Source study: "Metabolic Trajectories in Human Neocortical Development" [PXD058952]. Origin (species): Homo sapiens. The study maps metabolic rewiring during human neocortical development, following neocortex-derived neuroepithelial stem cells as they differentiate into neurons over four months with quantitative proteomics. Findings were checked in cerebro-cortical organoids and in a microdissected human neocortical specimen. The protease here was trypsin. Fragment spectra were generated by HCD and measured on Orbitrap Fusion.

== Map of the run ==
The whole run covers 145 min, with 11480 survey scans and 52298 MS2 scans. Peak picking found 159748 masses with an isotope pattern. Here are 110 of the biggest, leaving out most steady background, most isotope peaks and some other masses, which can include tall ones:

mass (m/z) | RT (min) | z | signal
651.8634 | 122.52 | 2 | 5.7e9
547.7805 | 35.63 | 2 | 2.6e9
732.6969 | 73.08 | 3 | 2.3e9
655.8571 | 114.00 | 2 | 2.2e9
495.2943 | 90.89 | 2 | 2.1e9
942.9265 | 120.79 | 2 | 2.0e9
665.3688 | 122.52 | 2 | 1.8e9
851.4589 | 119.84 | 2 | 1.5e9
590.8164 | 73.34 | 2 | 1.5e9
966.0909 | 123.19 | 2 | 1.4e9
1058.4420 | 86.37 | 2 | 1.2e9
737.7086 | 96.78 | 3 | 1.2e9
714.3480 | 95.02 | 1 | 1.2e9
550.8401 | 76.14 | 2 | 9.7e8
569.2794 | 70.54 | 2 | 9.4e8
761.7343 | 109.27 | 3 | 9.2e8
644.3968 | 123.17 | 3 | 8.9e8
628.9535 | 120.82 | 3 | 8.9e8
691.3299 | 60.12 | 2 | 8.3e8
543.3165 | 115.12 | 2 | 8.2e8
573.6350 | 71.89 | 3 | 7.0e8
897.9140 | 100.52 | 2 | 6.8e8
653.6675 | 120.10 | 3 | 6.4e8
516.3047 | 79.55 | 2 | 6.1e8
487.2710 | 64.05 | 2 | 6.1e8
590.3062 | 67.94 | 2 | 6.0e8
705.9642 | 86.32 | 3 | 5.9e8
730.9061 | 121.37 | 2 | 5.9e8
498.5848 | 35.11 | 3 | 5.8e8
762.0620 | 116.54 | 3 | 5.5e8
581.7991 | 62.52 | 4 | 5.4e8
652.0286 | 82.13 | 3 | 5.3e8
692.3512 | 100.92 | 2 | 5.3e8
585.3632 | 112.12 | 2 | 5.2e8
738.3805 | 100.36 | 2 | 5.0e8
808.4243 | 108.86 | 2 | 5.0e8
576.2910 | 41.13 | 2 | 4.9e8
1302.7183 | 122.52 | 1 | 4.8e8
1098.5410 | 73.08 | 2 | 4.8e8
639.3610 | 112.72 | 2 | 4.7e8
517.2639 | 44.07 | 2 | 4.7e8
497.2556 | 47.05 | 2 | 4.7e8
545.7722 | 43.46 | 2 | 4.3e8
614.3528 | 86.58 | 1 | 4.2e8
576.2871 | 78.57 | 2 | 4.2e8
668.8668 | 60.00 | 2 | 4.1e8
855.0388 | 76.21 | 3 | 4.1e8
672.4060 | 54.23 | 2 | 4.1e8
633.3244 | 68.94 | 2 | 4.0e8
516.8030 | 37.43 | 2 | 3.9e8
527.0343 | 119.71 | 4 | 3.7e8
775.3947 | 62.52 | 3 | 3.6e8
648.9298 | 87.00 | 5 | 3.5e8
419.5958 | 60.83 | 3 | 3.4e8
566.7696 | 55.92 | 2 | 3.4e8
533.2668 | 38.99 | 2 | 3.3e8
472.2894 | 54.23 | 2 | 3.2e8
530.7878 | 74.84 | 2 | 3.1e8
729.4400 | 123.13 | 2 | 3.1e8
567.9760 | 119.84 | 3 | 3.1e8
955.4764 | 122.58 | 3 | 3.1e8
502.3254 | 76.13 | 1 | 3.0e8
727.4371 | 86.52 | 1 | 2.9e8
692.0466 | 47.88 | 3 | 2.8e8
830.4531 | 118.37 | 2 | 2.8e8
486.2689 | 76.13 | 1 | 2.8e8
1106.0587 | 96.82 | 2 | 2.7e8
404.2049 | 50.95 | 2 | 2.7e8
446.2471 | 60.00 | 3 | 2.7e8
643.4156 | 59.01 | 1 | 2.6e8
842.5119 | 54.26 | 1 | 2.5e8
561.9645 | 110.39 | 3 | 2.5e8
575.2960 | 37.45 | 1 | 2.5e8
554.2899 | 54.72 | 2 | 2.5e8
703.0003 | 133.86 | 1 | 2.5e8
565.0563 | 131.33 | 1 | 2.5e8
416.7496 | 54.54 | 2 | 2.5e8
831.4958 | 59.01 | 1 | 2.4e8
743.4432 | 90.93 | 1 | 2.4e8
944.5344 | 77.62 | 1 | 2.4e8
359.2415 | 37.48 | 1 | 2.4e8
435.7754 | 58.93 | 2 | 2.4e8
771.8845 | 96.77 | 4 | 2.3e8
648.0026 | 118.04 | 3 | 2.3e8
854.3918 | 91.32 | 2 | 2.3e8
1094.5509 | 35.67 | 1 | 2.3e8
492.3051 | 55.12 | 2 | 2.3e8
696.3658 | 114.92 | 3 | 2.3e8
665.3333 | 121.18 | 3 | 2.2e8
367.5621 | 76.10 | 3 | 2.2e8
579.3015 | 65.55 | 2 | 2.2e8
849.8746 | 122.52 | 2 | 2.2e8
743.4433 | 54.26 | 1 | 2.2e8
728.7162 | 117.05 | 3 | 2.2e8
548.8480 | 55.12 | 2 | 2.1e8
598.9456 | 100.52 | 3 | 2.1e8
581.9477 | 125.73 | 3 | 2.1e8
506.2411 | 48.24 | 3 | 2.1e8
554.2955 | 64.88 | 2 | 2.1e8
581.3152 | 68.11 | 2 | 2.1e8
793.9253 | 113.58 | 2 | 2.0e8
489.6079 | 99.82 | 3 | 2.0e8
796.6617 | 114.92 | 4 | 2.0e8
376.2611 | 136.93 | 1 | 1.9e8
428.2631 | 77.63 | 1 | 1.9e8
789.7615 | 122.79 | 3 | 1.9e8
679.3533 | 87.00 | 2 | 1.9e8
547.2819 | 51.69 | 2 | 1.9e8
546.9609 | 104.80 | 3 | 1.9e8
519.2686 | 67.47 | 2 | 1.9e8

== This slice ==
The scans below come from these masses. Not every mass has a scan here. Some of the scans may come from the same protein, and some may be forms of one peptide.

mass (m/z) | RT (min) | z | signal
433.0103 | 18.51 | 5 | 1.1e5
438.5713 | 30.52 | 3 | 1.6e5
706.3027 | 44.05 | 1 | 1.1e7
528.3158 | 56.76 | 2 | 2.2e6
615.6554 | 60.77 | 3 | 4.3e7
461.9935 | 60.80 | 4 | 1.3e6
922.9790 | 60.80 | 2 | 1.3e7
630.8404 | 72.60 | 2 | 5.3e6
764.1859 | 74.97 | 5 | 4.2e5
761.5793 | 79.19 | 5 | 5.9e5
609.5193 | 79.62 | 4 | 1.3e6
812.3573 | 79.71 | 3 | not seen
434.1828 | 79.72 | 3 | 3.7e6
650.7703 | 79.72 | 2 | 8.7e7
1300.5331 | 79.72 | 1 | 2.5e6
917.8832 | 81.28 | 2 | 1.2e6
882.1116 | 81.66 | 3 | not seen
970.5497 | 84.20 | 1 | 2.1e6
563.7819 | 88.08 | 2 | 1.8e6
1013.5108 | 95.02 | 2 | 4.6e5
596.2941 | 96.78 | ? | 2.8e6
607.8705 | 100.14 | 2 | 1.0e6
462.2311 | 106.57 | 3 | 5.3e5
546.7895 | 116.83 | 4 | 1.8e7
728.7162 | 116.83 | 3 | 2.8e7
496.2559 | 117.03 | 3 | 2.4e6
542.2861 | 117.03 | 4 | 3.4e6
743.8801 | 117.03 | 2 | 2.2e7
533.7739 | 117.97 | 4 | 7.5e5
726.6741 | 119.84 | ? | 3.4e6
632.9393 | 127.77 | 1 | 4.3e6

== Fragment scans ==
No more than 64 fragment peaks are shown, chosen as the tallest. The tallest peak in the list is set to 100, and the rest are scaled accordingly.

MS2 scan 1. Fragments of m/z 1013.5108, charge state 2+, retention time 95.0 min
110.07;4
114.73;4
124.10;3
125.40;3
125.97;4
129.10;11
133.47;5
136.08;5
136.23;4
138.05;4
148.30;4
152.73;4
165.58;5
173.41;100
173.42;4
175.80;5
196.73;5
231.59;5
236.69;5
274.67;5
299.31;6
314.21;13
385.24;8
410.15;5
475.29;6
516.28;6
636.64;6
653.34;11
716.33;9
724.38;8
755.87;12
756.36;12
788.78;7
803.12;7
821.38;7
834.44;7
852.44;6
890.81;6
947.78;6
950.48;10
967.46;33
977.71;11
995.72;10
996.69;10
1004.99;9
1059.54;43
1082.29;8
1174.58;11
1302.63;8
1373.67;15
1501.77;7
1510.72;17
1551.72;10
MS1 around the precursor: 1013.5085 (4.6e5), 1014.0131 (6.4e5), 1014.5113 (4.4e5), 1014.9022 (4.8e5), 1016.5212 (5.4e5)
Peptide: SILAMHAQDPQMLDQLSK [99%]
From: LIM domain-binding protein 1 (LDB1, Q86U70)
Identified fragments: 475.29 (y4) | 834.44 (y7) | 1059.54 (y9) | 1174.58 (y10) | 1302.63 (y11) | 1373.67 (y12) | 1510.72 (y13) | 755.87 (y13^2+) | 821.38 (y14^2+) | 314.21 (b3) | 385.24 (b4) | 516.28 (b5) | 653.34 (b6) | 724.38 (b7) | 852.44 (b8) | 967.46 (b9) | 1551.72 (b14) | 129.10 (y1-H2O) | 1004.99 (parent-NH3^2+) | 110.07 (immonium H) | 756.36 (y13^2+ 13C)

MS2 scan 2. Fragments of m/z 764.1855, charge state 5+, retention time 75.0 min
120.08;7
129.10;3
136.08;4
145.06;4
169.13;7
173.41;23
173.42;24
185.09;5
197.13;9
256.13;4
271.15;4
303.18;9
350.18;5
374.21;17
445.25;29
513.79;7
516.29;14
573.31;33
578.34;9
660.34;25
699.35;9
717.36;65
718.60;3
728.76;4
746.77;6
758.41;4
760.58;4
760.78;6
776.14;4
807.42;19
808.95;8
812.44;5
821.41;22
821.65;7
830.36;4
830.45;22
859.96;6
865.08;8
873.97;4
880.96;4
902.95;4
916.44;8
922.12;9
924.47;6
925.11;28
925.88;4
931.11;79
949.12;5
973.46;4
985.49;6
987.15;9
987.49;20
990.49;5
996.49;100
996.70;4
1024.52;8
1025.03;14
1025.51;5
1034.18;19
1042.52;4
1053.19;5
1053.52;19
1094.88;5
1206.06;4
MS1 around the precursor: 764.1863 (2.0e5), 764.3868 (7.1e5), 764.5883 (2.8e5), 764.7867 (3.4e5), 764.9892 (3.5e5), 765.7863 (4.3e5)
Peptide: NRPPLPAGTNSK[+14.0157]GPPDFSSDEEREPTPVLGSGAAAAGR [30%]
From: Lamina-associated polypeptide 2, isoforms beta/gamma (TMPO, P42167), if the peptide is right
Identified fragments: 303.18 (y3) | 374.21 (y4) | 445.25 (y5) | 516.29 (y6) | 573.31 (y7) | 660.34 (y8) | 717.36 (y9) | 830.45 (y10) | 513.79 (y12^2+) | 985.49 (y20^2+) | 271.15 (b2) | 578.34 (b5) | 807.42 (b16^2+) | 880.96 (b17^2+) | 924.47 (b18^2+) | 1025.51 (b20^2+) | 865.08 (b24^3+) | 931.11 (b26^3+) | 996.49 (b28^3+) | 1034.18 (b29^3+) | 1053.19 (b30^3+) | 699.35 (y9-H2O) | 350.18 (y9-H2O^2+) | 812.44 (y10-H2O) | 760.58 (parent-H2O^5+) | 760.78 (parent-NH3^5+) | 145.06 (int(GS)) | 169.13 (int(PV-CO)) | 197.13 (int(PV)) | 120.08 (immonium F)

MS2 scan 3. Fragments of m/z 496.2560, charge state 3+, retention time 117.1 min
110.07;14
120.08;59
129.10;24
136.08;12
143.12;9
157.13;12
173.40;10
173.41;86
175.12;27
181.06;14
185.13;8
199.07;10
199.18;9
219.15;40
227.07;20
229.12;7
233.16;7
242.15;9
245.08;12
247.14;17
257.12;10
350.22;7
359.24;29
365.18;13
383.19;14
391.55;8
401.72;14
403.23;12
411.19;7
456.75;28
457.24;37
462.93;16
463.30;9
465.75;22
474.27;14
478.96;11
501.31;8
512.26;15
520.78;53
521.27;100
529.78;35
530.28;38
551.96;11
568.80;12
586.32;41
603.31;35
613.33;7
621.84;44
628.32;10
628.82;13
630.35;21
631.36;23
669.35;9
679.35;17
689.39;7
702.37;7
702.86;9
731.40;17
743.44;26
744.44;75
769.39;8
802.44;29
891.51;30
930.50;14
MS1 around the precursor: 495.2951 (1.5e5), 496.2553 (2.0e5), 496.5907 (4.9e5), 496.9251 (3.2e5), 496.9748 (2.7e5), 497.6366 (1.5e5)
Peptide: EDALQQAKEDLAR [99%]
From: Keratin, type II cytoskeletal 1 (KRT1, P04264) (or a close relative), a common contaminant
Identified fragments: 175.12 (y1) | 359.24 (y3) | 474.27 (y4) | 603.31 (y5) | 731.40 (y6) | 802.44 (y7) | 401.72 (y7^2+) | 930.50 (y8) | 465.75 (y8^2+) | 529.78 (y9^2+) | 586.32 (y10^2+) | 621.84 (y11^2+) | 679.35 (y12^2+) | 245.08 (b2) | 457.24 (y4-NH3) | 456.75 (y8-H2O^2+) | 520.78 (y9-H2O^2+) | 521.27 (y9-NH3^2+) | 613.33 (y11-NH3^2+) | 227.07 (b2-H2O) | 411.19 (b4-H2O) | 157.13 (int(AL-CO)) | 185.13 (int(AL)) | 229.12 (int(DL)) | 242.15 (int(LQ)) | 257.12 (int(QQ)) | 530.28 (y9^2+ 13C)

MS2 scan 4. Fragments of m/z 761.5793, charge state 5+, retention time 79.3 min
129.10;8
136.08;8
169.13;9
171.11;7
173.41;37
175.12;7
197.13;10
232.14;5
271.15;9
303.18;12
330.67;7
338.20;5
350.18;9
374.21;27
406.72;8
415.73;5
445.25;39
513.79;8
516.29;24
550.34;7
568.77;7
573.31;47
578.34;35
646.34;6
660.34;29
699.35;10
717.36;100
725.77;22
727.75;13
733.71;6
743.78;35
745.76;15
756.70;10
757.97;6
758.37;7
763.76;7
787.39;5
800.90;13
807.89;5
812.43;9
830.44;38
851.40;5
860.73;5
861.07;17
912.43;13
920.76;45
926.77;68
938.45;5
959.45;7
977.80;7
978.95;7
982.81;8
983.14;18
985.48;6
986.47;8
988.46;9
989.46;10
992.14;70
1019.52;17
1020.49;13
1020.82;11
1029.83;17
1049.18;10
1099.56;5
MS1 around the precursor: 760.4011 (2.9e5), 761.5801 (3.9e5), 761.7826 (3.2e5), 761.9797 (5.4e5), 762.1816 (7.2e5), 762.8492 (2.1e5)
Peptide: NRPPLPAGTN[+0.9840]SKGPPDFSSDEEREPTPVLGSGAAAAGR [95%]
From: Lamina-associated polypeptide 2, isoforms beta/gamma (TMPO, P42167)
Identified fragments: 175.12 (y1) | 232.14 (y2) | 303.18 (y3) | 374.21 (y4) | 445.25 (y5) | 516.29 (y6) | 573.31 (y7) | 660.34 (y8) | 330.67 (y8^2+) | 717.36 (y9) | 830.44 (y10) | 415.73 (y10^2+) | 513.79 (y12^2+) | 985.48 (y20^2+) | 271.15 (b2) | 578.34 (b5) | 338.20 (b6^2+) | 1019.52 (b10) | 646.34 (b13^2+) | 800.90 (b16^2+) | 860.73 (b24^3+) | 926.77 (b26^3+) | 992.14 (b28^3+) | 1029.83 (b29^3+) | 699.35 (y9-H2O) | 350.18 (y9-H2O^2+) | 812.43 (y10-H2O) | 406.72 (y10-H2O^2+) | 550.34 (a5) | 757.97 (parent-H2O^5+) | 169.13 (int(PV-CO)) | 171.11 (int(LG)) | 197.13 (int(PV))

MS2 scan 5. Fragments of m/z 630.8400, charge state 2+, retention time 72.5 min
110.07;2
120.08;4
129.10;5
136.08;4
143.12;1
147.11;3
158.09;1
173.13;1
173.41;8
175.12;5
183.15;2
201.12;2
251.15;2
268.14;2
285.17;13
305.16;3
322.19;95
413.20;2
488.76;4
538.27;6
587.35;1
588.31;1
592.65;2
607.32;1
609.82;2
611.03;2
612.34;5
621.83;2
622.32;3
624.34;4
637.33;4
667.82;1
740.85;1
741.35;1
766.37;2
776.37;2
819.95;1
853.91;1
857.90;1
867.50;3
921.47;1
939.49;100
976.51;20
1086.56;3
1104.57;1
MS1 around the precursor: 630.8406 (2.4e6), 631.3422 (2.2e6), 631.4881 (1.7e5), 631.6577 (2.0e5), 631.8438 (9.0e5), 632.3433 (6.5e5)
Peptide: AGRPLELSDFR [99%]
From: Lamina-associated polypeptide 2, isoforms beta/gamma (TMPO, P42167)
Identified fragments: 175.12 (y1) | 322.19 (y2) | 637.33 (y5) | 766.37 (y6) | 976.51 (y8) | 488.76 (y8^2+) | 285.17 (b3) | 624.34 (b6) | 939.49 (b9) | 1086.56 (b10) | 158.09 (y1-NH3) | 305.16 (y2-NH3) | 268.14 (b3-NH3) | 607.32 (b6-NH3) | 921.47 (b9-H2O) | 621.83 (parent-H2O^2+) | 622.32 (parent-NH3^2+) | 173.13 (int(LS-CO)) | 201.12 (int(LS)) | 120.08 (immonium F)

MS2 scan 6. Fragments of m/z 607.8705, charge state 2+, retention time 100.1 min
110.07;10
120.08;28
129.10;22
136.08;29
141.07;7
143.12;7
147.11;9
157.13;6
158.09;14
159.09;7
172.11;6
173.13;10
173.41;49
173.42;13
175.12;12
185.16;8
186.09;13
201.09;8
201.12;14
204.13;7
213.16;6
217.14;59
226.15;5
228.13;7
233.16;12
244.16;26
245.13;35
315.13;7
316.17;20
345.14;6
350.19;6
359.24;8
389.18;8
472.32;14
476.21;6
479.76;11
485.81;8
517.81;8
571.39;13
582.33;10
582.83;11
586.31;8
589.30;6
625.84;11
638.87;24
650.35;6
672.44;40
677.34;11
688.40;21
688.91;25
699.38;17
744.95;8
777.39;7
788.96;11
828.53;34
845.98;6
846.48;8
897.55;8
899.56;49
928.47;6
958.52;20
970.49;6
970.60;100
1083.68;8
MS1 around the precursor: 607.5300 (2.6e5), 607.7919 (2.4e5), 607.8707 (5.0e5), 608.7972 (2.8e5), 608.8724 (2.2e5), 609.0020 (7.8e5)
Peptide: MLAAK[+27.9949]TVLAIR [90%]
From: Nucleolar protein 58 (NOP58, Q9Y2X3)
Identified fragments: 175.12 (y1) | 359.24 (y3) | 472.32 (y4) | 571.39 (y5) | 672.44 (y6) | 828.53 (y7) | 899.56 (y8) | 970.60 (y9) | 485.81 (y9^2+) | 1083.68 (y10) | 245.13 (b2) | 316.17 (b3) | 158.09 (y1-NH3) | 217.14 (a2) | 173.13 (int(TV-CO)) | 185.16 (int(VL-CO)) | 201.12 (int(TV)) | 213.16 (int(VL)) | 228.13 (int(AK[+27.9949]))

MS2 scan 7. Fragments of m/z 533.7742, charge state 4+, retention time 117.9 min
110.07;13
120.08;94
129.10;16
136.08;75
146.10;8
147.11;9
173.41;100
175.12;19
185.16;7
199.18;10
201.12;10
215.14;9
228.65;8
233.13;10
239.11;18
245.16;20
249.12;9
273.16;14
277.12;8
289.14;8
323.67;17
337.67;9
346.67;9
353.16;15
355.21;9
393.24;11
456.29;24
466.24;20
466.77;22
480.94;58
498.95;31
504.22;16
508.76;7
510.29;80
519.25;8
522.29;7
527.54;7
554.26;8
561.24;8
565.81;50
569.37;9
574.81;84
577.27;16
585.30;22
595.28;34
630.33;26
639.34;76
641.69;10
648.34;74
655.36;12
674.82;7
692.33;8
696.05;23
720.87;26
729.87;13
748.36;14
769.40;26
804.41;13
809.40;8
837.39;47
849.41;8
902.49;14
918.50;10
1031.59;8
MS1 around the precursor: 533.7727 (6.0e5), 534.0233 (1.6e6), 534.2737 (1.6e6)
Peptide: unknown

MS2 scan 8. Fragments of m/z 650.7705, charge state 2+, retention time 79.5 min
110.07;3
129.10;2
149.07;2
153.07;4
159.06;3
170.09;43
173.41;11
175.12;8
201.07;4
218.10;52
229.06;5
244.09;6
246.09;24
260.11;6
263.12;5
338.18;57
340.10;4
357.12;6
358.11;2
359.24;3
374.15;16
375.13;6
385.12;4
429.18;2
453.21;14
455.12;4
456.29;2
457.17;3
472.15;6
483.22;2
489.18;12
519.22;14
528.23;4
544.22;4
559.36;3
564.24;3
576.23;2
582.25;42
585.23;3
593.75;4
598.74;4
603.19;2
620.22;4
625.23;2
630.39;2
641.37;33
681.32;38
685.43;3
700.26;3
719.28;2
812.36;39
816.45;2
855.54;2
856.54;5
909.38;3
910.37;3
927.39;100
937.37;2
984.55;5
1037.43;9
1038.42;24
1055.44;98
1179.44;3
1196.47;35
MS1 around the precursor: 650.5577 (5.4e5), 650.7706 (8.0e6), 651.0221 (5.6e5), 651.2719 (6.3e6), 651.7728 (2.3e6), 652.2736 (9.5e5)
Peptide: NMQDMVEDYR [99%]
From: Keratin, type II cytoskeletal 1 (KRT1, P04264) (or a close relative), a common contaminant
Identified fragments: 175.12 (y1) | 338.18 (y2) | 453.21 (y3) | 582.25 (y4) | 681.32 (y5) | 812.36 (y6) | 927.39 (y7) | 1055.44 (y8) | 528.23 (y8^2+) | 593.75 (y9^2+) | 246.09 (b2) | 374.15 (b3) | 489.18 (b4) | 620.22 (b5) | 719.28 (b6) | 564.24 (y4-H2O) | 909.38 (y7-H2O) | 910.37 (y7-NH3) | 1037.43 (y8-H2O) | 1038.42 (y8-NH3) | 519.22 (y8-H2O^2+) | 585.23 (y9-NH3^2+) | 229.06 (b2-NH3) | 357.12 (b3-NH3) | 472.15 (b4-NH3) | 603.19 (b5-NH3) | 218.10 (a2) | 244.09 (int(QD)) | 260.11 (int(MQ)) | 375.13 (int(MQD))

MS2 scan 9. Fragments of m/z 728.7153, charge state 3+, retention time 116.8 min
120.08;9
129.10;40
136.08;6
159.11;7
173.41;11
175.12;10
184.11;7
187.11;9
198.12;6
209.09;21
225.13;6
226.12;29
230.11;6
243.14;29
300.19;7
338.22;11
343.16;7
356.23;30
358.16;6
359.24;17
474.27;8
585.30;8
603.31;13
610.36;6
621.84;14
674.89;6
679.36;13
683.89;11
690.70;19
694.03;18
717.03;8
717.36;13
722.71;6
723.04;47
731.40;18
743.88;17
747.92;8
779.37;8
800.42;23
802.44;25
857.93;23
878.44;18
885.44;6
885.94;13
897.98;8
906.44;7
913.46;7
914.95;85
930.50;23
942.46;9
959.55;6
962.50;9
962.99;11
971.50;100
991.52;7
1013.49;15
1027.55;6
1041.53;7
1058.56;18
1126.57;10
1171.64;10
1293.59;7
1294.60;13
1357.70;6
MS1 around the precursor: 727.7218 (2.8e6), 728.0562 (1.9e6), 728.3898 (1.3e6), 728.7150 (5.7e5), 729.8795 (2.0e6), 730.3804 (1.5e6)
Against scan 3, this peptide measures about 697.38 Da heavier. Recurring here: scan 3's y3, y4, y5, y6, y7, y8, y11^2+ and y12^2+.
Peptide: NKLNDLEDALQQAKEDLAR [99%]
From: Keratin, type II cytoskeletal 1 (KRT1, P04264) (or a close relative), a common contaminant
Identified fragments: 175.12 (y1) | 359.24 (y3) | 474.27 (y4) | 603.31 (y5) | 731.40 (y6) | 802.44 (y7) | 930.50 (y8) | 1058.56 (y9) | 1171.64 (y10) | 621.84 (y11^2+) | 1357.70 (y12) | 679.36 (y12^2+) | 743.88 (y13^2+) | 800.42 (y14^2+) | 857.93 (y15^2+) | 914.95 (y16^2+) | 971.50 (y17^2+) | 690.70 (y18^3+) | 243.14 (b2) | 356.23 (b3) | 585.30 (b5) | 1013.49 (b9) | 1126.57 (b10) | 1041.53 (y9-NH3) | 906.44 (y16-NH3^2+) | 962.50 (y17-H2O^2+) | 962.99 (y17-NH3^2+) | 225.13 (b2-H2O) | 226.12 (b2-NH3) | 338.22 (b3-H2O) | 722.71 (parent-H2O^3+) | 723.04 (parent-NH3^3+) | 343.16 (int(LND)) | 358.16 (int(DLE))

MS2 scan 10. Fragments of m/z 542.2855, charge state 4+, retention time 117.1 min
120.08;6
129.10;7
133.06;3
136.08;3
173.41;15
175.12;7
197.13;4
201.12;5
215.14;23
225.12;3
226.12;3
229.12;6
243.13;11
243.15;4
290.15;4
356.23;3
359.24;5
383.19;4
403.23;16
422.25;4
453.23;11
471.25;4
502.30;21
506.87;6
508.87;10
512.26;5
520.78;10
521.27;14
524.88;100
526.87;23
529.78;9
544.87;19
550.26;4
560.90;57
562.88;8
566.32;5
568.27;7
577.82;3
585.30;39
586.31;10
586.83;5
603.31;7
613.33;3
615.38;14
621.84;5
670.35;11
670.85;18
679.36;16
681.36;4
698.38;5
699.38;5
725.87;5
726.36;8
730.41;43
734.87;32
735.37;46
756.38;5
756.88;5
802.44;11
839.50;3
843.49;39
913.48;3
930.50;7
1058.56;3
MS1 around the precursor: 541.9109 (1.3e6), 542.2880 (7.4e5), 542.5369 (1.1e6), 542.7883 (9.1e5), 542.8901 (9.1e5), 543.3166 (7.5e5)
Relative to scan 9, the neutral mass is about 18.01 Da lighter. Shared peaks include scan 9's y1, y3, y5, y7, y8, y9, y11^2+ and y12^2+. Shifted by that mass, divided by the ion's charge: scan 9's y13^2+ to 734.87.
Peptide: NKLNDLE[-18.0106]DALQQAKEDLAR [55%]; alternatively NKLNDLED[-18.0106]ALQQAKEDLAR [35%]
Too few site-determining ions to place the modification firmly.
From: Keratin, type II cytoskeletal 1 (KRT1, P04264) (or a close relative), a common contaminant
Identified fragments, taking the likeliest candidate: 175.12 (y1) | 359.24 (y3) | 603.31 (y5) | 802.44 (y7) | 930.50 (y8) | 1058.56 (y9) | 529.78 (y9^2+) | 621.84 (y11^2+) | 679.36 (y12^2+) | 453.23 (y12^3+) | 734.87 (y13^2+) | 243.15 (b2) | 356.23 (b3) | 585.30 (b5) | 698.38 (b6) | 913.48 (y8-NH3) | 520.78 (y9-H2O^2+) | 521.27 (y9-NH3^2+) | 613.33 (y11-NH3^2+) | 670.35 (y12-H2O^2+) | 725.87 (y13-H2O^2+) | 726.36 (y13-NH3^2+) | 226.12 (b2-NH3) | 568.27 (b5-NH3) | 681.36 (b6-NH3) | 735.37 (y13^2+ 13C)

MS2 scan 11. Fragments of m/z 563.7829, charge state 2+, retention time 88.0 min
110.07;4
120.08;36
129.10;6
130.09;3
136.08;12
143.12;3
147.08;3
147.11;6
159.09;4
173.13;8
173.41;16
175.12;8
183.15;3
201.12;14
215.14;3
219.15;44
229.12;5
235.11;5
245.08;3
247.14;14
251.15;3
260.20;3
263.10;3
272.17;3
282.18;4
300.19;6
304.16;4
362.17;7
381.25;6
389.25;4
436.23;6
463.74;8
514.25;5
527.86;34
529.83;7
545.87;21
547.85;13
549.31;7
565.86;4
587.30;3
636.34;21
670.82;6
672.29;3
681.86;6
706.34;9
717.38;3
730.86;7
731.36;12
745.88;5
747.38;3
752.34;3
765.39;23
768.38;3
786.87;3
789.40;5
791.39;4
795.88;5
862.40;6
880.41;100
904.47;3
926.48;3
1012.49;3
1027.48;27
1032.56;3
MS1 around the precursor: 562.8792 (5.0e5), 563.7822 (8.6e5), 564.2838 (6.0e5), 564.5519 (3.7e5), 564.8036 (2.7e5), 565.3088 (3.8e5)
Peptide: VFDESLNFR [99%]
From: Centrosomal protein of 170 kDa (CEP170, Q5SW79)
Identified fragments: 175.12 (y1) | 436.23 (y3) | 549.31 (y4) | 636.34 (y5) | 765.39 (y6) | 880.41 (y7) | 1027.48 (y8) | 514.25 (y8^2+) | 247.14 (b2) | 362.17 (b3) | 747.38 (y6-H2O) | 862.40 (y7-H2O) | 219.15 (a2) | 173.13 (int(SL-CO)) | 201.12 (int(SL)) | 235.11 (int(FD-CO)) | 245.08 (int(DE)) | 263.10 (int(FD)) | 120.08 (immonium F)

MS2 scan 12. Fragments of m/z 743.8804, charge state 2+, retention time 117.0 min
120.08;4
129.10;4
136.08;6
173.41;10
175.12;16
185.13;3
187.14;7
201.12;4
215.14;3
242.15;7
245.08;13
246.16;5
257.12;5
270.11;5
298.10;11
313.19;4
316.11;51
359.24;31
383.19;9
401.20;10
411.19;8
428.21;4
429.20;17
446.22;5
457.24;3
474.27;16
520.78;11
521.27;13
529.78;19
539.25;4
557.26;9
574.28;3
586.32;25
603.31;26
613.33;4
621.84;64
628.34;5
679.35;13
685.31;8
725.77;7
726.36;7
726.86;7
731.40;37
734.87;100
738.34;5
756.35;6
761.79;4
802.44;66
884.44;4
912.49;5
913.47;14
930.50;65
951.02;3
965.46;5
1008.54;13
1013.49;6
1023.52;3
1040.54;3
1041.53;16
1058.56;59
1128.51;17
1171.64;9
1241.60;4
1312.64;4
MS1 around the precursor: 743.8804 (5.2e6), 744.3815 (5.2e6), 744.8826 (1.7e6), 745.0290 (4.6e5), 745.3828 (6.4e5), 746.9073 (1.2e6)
The same neutral mass as scan 3, at another charge and at about the same time. The peaks in common include scan 3's y5, y6, y7, y8, y9^2+, y10^2+, y11^2+ and y12^2+.
Peptide: EDALQQAKEDLAR [99%]
From: Keratin, type II cytoskeletal 1 (KRT1, P04264) (or a close relative), a common contaminant
Identified fragments: 175.12 (y1) | 246.16 (y2) | 359.24 (y3) | 474.27 (y4) | 603.31 (y5) | 731.40 (y6) | 802.44 (y7) | 930.50 (y8) | 1058.56 (y9) | 529.78 (y9^2+) | 1171.64 (y10) | 586.32 (y10^2+) | 621.84 (y11^2+) | 679.35 (y12^2+) | 245.08 (b2) | 316.11 (b3) | 429.20 (b4) | 557.26 (b5) | 685.31 (b6) | 756.35 (b7) | 884.44 (b8) | 1013.49 (b9) | 1128.51 (b10) | 1241.60 (b11) | 1312.64 (b12) | 457.24 (y4-NH3) | 912.49 (y8-H2O) | 913.47 (y8-NH3) | 1040.54 (y9-H2O) | 1041.53 (y9-NH3) | 520.78 (y9-H2O^2+) | 521.27 (y9-NH3^2+) | 613.33 (y11-NH3^2+) | 298.10 (b3-H2O) | 411.19 (b4-H2O) | 539.25 (b5-H2O) | 738.34 (b7-H2O) | 401.20 (a4) | 734.87 (parent-H2O^2+) | 185.13 (int(AL)) | 242.15 (int(LQ)) | 257.12 (int(QQ)) | 313.19 (int(ALQ)) | 428.21 (int(DALQ))

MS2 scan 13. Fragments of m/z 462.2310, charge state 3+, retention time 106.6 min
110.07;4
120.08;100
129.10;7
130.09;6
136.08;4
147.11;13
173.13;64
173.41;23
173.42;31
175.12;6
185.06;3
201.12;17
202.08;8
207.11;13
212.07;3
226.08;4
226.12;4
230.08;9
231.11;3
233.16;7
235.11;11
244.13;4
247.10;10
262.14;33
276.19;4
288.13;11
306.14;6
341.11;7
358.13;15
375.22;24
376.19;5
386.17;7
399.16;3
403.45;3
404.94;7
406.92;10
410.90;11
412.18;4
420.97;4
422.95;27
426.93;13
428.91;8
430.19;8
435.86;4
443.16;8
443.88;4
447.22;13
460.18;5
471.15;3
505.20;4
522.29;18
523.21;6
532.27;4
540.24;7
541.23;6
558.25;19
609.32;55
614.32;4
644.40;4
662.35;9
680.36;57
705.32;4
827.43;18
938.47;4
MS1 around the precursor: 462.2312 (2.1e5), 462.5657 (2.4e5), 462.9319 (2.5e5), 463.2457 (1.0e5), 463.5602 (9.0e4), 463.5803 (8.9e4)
Peptide: SLN[+0.9840]NQFASFIDK [60%]; alternatively SLNN[+0.9840]QFASFIDK [35%]
Too few site-determining ions to place the modification firmly.
From: Keratin, type II cytoskeletal 1 (KRT1, P04264) (or a close relative), a common contaminant
Identified fragments, taking the likeliest candidate: 147.11 (y1) | 262.14 (y2) | 375.22 (y3) | 522.29 (y4) | 609.32 (y5) | 680.36 (y6) | 827.43 (y7) | 201.12 (b2) | 430.19 (b4) | 558.25 (b5) | 705.32 (b6) | 129.10 (y1-H2O) | 130.09 (y1-NH3) | 244.13 (y2-H2O) | 662.35 (y6-H2O) | 938.47 (y8-NH3) | 412.18 (b4-H2O) | 540.24 (b5-H2O) | 541.23 (b5-NH3) | 173.13 (a2) | 202.08 (int(N[+0.9840]N-CO)) | 207.11 (int(SF-CO)) | 230.08 (int(N[+0.9840]N)) | 235.11 (int(SF)) | 288.13 (int(FAS-H2O)) | 306.14 (int(FAS)) | 358.13 (int(N[+0.9840]NQ)) | 376.19 (int(FID)) | 505.20 (int(N[+0.9840]NQF)) | 120.08 (immonium F)

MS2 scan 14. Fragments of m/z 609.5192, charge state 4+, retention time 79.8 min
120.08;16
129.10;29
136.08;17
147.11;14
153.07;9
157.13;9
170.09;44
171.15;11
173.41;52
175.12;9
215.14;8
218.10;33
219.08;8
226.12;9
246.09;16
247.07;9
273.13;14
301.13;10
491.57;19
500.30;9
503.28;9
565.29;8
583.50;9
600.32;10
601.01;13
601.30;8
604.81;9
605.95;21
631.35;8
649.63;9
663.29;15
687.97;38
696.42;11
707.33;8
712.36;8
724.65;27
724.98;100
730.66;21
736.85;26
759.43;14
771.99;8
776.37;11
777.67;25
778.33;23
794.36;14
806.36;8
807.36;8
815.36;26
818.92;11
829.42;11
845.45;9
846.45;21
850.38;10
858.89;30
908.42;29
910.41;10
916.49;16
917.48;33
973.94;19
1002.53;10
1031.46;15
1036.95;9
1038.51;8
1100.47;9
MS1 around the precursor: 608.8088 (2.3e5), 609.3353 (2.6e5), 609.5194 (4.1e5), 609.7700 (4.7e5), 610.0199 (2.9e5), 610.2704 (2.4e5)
Peptide: NMQDMVEDYRN[+0.9840]KYEDEINK [95%]
From: Keratin, type II cytoskeletal 1 (KRT1, P04264) (or a close relative), a common contaminant
Identified fragments: 147.11 (y1) | 503.28 (y4) | 910.41 (y7) | 1038.51 (y8) | 736.85 (y11^2+) | 491.57 (y11^3+) | 794.36 (y12^2+) | 858.89 (y13^2+) | 908.42 (y14^2+) | 605.95 (y14^3+) | 973.94 (y15^2+) | 649.63 (y15^3+) | 1031.46 (y16^2+) | 687.97 (y16^3+) | 730.66 (y17^3+) | 246.09 (b2) | 129.10 (y1-H2O) | 850.38 (y13-NH3^2+) | 218.10 (a2) | 136.08 (immonium Y)

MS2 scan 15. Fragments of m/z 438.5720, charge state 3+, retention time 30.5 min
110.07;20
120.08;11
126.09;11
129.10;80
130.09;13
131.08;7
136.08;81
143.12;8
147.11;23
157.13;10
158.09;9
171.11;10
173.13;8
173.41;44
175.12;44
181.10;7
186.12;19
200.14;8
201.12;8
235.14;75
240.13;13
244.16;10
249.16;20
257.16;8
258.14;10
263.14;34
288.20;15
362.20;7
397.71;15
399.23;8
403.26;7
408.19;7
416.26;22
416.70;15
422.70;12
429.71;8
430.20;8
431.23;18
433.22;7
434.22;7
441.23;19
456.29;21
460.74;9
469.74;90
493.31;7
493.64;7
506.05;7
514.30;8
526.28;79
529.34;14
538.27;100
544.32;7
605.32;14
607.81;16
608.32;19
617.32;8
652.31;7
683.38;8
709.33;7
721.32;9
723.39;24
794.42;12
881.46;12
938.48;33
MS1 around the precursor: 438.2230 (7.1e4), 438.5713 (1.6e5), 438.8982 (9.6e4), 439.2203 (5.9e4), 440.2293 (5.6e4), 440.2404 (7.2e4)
Peptide: VYIGSAGKPHER [99%]
From: Probable ATP-dependent RNA helicase DDX23 (DDX23, Q9BUQ8)
Identified fragments: 175.12 (y1) | 538.27 (y4) | 723.39 (y6) | 362.20 (y6^2+) | 794.42 (y7) | 397.71 (y7^2+) | 881.46 (y8) | 441.23 (y8^2+) | 938.48 (y9) | 469.74 (y9^2+) | 526.28 (y10^2+) | 607.81 (y11^2+) | 263.14 (b2) | 158.09 (y1-NH3) | 460.74 (y9-H2O^2+) | 235.14 (a2) | 143.12 (int(IG-CO)) | 171.11 (int(IG)) | 186.12 (int(GK)) | 240.13 (int(IGS-H2O)) | 257.16 (int(AGK)) | 258.14 (int(IGS)) | 110.07 (immonium H) | 136.08 (immonium Y) | 608.32 (y11^2+ 13C)

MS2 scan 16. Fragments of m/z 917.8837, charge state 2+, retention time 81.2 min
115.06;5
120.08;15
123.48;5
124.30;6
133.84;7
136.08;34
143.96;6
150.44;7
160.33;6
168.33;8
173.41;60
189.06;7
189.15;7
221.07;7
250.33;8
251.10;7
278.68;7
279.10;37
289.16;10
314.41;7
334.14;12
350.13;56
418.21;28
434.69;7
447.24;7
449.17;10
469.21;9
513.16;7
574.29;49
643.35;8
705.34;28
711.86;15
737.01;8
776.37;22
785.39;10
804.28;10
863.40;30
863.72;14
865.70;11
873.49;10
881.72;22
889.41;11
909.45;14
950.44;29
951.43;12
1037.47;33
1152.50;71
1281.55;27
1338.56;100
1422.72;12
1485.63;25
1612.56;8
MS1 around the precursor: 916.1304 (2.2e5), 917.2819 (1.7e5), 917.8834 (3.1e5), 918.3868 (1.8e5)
Peptide: YDAFGEDSSSAMGVENR [99%]
From: Nucleolar protein 58 (NOP58, Q9Y2X3)
Identified fragments: 289.16 (y2) | 418.21 (y3) | 574.29 (y5) | 705.34 (y6) | 776.37 (y7) | 863.40 (y8) | 950.44 (y9) | 1037.47 (y10) | 1152.50 (y11) | 1281.55 (y12) | 1338.56 (y13) | 1485.63 (y14) | 279.10 (b2) | 350.13 (b3) | 251.10 (a2) | 334.14 (int(DAF)) | 449.17 (int(FGED)) | 120.08 (immonium F) | 136.08 (immonium Y)

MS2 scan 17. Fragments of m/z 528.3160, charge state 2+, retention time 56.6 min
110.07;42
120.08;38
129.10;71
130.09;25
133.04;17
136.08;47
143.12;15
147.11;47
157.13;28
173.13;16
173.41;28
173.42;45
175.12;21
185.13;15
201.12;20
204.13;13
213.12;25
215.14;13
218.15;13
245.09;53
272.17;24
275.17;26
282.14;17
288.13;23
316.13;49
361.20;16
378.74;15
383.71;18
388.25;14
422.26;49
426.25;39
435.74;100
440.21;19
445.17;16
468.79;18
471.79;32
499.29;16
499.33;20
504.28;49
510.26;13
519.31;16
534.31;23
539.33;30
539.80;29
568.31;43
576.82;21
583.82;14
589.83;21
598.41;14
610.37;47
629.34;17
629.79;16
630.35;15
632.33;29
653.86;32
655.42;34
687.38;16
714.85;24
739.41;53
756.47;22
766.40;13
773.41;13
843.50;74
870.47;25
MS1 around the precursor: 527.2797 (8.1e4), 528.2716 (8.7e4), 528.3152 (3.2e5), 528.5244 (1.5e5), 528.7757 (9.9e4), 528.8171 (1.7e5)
Peptide: [+42.0106]-AVSTGVKVPR [99%]
From: Ubiquitin-conjugating enzyme E2 variant 2 (UBE2V2, Q15819)
Identified fragments: 175.12 (y1) | 272.17 (y2) | 499.33 (y4) | 598.41 (y5) | 655.42 (y6) | 756.47 (y7) | 378.74 (y7^2+) | 843.50 (y8) | 422.26 (y8^2+) | 471.79 (y9^2+) | 213.12 (b2) | 282.14 (b3-H2O) | 440.21 (b5-H2O) | 185.13 (a2) | 519.31 (parent-H2O^2+)

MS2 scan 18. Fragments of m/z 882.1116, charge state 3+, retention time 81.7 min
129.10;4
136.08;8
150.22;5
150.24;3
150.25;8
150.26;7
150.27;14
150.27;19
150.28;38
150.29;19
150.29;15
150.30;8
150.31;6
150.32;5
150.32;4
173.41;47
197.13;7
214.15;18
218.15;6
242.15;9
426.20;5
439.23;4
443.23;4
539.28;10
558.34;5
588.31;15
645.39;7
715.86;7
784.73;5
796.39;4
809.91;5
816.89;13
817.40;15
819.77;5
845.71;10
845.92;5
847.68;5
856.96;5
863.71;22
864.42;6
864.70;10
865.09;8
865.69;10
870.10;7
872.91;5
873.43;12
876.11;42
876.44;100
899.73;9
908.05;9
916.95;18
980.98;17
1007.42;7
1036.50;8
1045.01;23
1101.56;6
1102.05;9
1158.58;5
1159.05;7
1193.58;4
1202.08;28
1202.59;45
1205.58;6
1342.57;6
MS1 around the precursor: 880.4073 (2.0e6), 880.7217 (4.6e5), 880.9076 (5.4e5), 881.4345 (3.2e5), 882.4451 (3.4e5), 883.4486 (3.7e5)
Peptide: QISNLQQSISDAEQRGEN[+0.9840]ALKDAK [75%]; alternatively QISNLQQSISDAEQ[+0.9840]RGENALKDAK [10%]
Too few site-determining ions to place the modification firmly.
From: Keratin, type II cytoskeletal 1 (KRT1, P04264) (or a close relative), a common contaminant
Identified fragments, taking the likeliest candidate: 218.15 (y2) | 645.39 (y6) | 715.86 (y13^2+) | 816.89 (y15^2+) | 873.43 (y16^2+) | 916.95 (y17^2+) | 980.98 (y18^2+) | 1045.01 (y19^2+) | 1101.56 (y20^2+) | 1158.58 (y21^2+) | 1202.08 (y22^2+) | 242.15 (b2) | 443.23 (b4) | 129.10 (y1-H2O) | 864.42 (y16-H2O^2+) | 1036.50 (y19-NH3^2+) | 1193.58 (y22-NH3^2+) | 426.20 (b4-NH3) | 539.28 (b5-NH3) | 1205.58 (b22-NH3^2+) | 214.15 (a2) | 876.11 (parent-H2O^3+) | 876.44 (parent-NH3^3+) | 817.40 (y15^2+ 13C) | 1202.59 (y22^2+ 13C)

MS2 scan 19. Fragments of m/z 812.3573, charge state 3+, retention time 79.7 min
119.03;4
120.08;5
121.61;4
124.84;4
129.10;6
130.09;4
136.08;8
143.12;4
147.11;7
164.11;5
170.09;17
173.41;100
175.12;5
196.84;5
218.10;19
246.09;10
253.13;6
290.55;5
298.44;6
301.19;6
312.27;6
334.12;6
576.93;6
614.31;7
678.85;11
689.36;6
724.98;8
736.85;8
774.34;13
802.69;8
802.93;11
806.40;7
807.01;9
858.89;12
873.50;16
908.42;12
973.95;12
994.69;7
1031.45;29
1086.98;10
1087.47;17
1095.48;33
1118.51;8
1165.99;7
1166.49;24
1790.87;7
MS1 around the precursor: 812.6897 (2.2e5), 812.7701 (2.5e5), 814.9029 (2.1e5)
The same neutral mass as scan 14, at another charge and at about the same time. A modification may sit on another residue here, which would move the fragments between the two sites. The peaks in common include scan 14's b2, y1, y11^2+, y13^2+, y14^2+, y15^2+ and y16^2+.
Peptide: NMQDMVEDYRNKYEDEIN[+0.9840]K [55%]; alternatively NMQDMVEDYRN[+0.9840]KYEDEINK [30%]
Too few site-determining ions to place the modification firmly.
From: Keratin, type II cytoskeletal 1 (KRT1, P04264) (or a close relative), a common contaminant
Identified fragments, taking the likeliest candidate: 147.11 (y1) | 736.85 (y11^2+) | 858.89 (y13^2+) | 908.42 (y14^2+) | 973.95 (y15^2+) | 1031.45 (y16^2+) | 1095.48 (y17^2+) | 774.34 (y18^3+) | 246.09 (b2) | 1087.47 (b17^2+) | 129.10 (y1-H2O) | 130.09 (y1-NH3) | 1086.98 (y17-NH3^2+) | 218.10 (a2) | 136.08 (immonium Y)

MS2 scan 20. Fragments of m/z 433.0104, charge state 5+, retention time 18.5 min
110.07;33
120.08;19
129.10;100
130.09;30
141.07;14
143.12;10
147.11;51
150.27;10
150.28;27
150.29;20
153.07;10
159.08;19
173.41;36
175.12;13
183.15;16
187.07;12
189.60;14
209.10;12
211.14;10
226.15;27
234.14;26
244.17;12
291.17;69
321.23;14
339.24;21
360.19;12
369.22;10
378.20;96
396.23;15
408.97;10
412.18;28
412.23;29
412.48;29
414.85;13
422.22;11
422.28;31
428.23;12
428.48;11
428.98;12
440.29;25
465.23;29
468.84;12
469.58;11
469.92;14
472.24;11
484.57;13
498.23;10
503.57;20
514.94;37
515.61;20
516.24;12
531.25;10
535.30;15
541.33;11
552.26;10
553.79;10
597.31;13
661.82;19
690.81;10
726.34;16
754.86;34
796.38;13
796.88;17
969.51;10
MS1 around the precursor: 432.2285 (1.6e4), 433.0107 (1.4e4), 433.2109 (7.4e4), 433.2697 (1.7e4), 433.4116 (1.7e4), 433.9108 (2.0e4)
Peptide: KPLTTSGFHHSEEGTSSSGSK [99%]
From: Centrosomal protein of 170 kDa (CEP170, Q5SW79)
Identified fragments: 147.11 (y1) | 234.14 (y2) | 291.17 (y3) | 378.20 (y4) | 189.60 (y4^2+) | 465.23 (y5) | 552.26 (y6) | 226.15 (b2) | 339.24 (b3) | 440.29 (b4) | 541.33 (b5) | 969.51 (b9) | 553.79 (b10^2+) | 597.31 (b11^2+) | 661.82 (b12^2+) | 726.34 (b13^2+) | 484.57 (b13^3+) | 754.86 (b14^2+) | 503.57 (b14^3+) | 129.10 (y1-H2O) | 130.09 (y1-NH3) | 360.19 (y4-H2O) | 321.23 (b3-H2O) | 422.28 (b4-H2O) | 796.38 (b15-H2O^2+) | 141.07 (int(GT-H2O)) | 159.08 (int(GT)) | 183.15 (int(PL-CO)) | 187.07 (int(EG)) | 211.14 (int(PL)) | 110.07 (immonium H) | 120.08 (immonium F) | 796.88 (b15-H2O^2+ 13C)

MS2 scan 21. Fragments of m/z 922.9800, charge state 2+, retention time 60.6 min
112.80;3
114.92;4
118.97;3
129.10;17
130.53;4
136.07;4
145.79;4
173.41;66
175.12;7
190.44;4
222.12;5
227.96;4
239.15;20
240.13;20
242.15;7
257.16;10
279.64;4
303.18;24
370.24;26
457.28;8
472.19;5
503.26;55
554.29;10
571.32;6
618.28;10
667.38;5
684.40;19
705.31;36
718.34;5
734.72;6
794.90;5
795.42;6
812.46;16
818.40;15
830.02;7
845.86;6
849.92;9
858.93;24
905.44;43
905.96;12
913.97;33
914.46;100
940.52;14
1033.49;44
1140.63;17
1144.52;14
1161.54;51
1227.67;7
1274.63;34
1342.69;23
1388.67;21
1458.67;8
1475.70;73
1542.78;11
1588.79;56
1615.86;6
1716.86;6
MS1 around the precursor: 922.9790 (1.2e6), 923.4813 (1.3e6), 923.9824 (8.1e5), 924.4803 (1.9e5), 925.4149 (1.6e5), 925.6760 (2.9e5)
Peptide: KQISNLQQSISDAEQR [99%]
From: Keratin, type II cytoskeletal 1 (KRT1, P04264) (or a close relative), a common contaminant
Identified fragments: 175.12 (y1) | 303.18 (y2) | 503.26 (y4) | 618.28 (y5) | 705.31 (y6) | 818.40 (y7) | 905.44 (y8) | 1033.49 (y9) | 1161.54 (y10) | 1274.63 (y11) | 1388.67 (y12) | 1475.70 (y13) | 1588.79 (y14) | 794.90 (y14^2+) | 1716.86 (y15) | 858.93 (y15^2+) | 257.16 (b2) | 370.24 (b3) | 457.28 (b4) | 571.32 (b5) | 684.40 (b6) | 812.46 (b7) | 940.52 (b8) | 1140.63 (b10) | 1227.67 (b11) | 1342.69 (b12) | 1542.78 (b14) | 1144.52 (y10-NH3) | 1458.67 (y13-NH3) | 849.92 (y15-H2O^2+) | 239.15 (b2-H2O) | 240.13 (b2-NH3) | 554.29 (b5-NH3) | 667.38 (b6-NH3) | 913.97 (parent-H2O^2+) | 914.46 (parent-NH3^2+) | 242.15 (int(QI))

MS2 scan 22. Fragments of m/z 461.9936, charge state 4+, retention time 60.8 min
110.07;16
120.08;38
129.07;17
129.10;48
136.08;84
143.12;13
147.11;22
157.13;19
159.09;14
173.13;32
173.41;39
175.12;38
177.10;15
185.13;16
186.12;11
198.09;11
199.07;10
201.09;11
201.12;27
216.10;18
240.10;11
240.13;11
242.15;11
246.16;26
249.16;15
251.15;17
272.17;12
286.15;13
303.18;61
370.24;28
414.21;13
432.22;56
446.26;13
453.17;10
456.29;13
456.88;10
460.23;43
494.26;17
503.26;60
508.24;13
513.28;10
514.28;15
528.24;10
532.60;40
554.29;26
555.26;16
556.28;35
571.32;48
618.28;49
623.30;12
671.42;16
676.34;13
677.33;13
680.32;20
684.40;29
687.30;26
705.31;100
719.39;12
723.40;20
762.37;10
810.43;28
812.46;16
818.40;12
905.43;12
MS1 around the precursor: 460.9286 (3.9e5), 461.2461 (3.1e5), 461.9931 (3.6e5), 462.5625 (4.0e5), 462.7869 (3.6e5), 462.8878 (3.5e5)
The same neutral mass as scan 21, in a different charge state and at about the same time. Shared peaks include scan 21's b7, y1, y2, y4, y5, y6, y7 and y8.
Peptide: KQISNLQQSISDAEQR [99%]
From: Keratin, type II cytoskeletal 1 (KRT1, P04264) (or a close relative), a common contaminant
Identified fragments: 175.12 (y1) | 303.18 (y2) | 432.22 (y3) | 503.26 (y4) | 618.28 (y5) | 705.31 (y6) | 818.40 (y7) | 905.43 (y8) | 370.24 (b3) | 571.32 (b5) | 684.40 (b6) | 812.46 (b7) | 514.28 (b9^2+) | 286.15 (y2-NH3) | 414.21 (y3-H2O) | 687.30 (y6-H2O) | 508.24 (y9-H2O^2+) | 240.13 (b2-NH3) | 120.08 (b2-H2O^2+) | 554.29 (b5-NH3) | 173.13 (int(IS-CO)) | 198.09 (int(QS-H2O)) | 201.09 (int(AE)) | 201.12 (int(IS)) | 216.10 (int(QS)) | 242.15 (int(QI))

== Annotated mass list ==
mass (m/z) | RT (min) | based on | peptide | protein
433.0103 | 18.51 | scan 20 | KPLTTSGFHHSEEGTSSSGSK | CEP170
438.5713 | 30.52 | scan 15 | VYIGSAGKPHER | DDX23
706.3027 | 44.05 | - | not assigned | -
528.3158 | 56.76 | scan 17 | [+42.0106]-AVSTGVKVPR | UBE2V2
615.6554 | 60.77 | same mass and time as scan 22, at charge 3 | KQISNLQQSISDAEQR | KRT1 (or a close relative), a contaminant
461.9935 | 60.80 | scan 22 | KQISNLQQSISDAEQR | KRT1 (or a close relative), a contaminant
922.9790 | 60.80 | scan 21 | KQISNLQQSISDAEQR | KRT1 (or a close relative), a contaminant
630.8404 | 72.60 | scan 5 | AGRPLELSDFR | TMPO
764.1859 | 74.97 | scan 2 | NRPPLPAGTNSK[+14.0157]GPPDFSSDEEREPTPVLGSGAAAAGR (only a guess) | TMPO, if the peptide is right
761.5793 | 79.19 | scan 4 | NRPPLPAGTN[+0.9840]SKGPPDFSSDEEREPTPVLGSGAAAAGR | TMPO
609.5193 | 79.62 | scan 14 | NMQDMVEDYRN[+0.9840]KYEDEINK | KRT1 (or a close relative), a contaminant
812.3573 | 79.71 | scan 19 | NMQDMVEDYRNKYEDEIN[+0.9840]K (site uncertain) | KRT1 (or a close relative), a contaminant
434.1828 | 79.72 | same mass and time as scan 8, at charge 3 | NMQDMVEDYR | KRT1 (or a close relative), a contaminant
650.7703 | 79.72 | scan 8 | NMQDMVEDYR | KRT1 (or a close relative), a contaminant
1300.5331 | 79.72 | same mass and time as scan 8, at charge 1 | NMQDMVEDYR | KRT1 (or a close relative), a contaminant
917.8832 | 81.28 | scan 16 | YDAFGEDSSSAMGVENR | NOP58
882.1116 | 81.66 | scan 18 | QISNLQQSISDAEQRGEN[+0.9840]ALKDAK (site uncertain) | KRT1 (or a close relative), a contaminant
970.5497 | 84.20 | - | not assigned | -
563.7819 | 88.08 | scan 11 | VFDESLNFR | CEP170
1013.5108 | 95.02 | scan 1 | SILAMHAQDPQMLDQLSK | LDB1
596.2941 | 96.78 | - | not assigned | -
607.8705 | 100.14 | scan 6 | MLAAK[+27.9949]TVLAIR | NOP58
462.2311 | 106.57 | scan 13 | SLN[+0.9840]NQFASFIDK (site uncertain) | KRT1 (or a close relative), a contaminant
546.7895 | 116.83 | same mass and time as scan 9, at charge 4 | NKLNDLEDALQQAKEDLAR | KRT1 (or a close relative), a contaminant
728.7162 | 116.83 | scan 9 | NKLNDLEDALQQAKEDLAR | KRT1 (or a close relative), a contaminant
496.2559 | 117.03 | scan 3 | EDALQQAKEDLAR | KRT1 (or a close relative), a contaminant
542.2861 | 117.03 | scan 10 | NKLNDLE[-18.0106]DALQQAKEDLAR (site uncertain) | KRT1 (or a close relative), a contaminant
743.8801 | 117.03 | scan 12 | EDALQQAKEDLAR | KRT1 (or a close relative), a contaminant
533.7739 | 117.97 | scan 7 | not assigned | -
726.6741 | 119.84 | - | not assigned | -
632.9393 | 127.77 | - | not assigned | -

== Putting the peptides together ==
- Scans 3, 8, 9, 10, 12, 13, 14, 18, 19, 21 and 22: 7 peptides of Keratin, type II cytoskeletal 1 (KRT1, P04264), a common contaminant. These scans cover residues 186-197, 258-276 and 417-460 of its 644 residues.
- Scans 4 and 5: 2 peptides of Lamina-associated polypeptide 2, isoforms beta/gamma (TMPO, P42167). These scans cover residues 49-86 and 371-381 of its 454 residues. Scan 2 may belong here too.
- Scans 6 and 16: 2 peptides of Nucleolar protein 58 (NOP58, Q9Y2X3). These scans cover residues 361-388 of its 529 residues.
- Scans 11 and 20: 2 peptides of Centrosomal protein of 170 kDa (CEP170, Q5SW79). These scans cover residues 561-581 and 1358-1366 of its 1584 residues.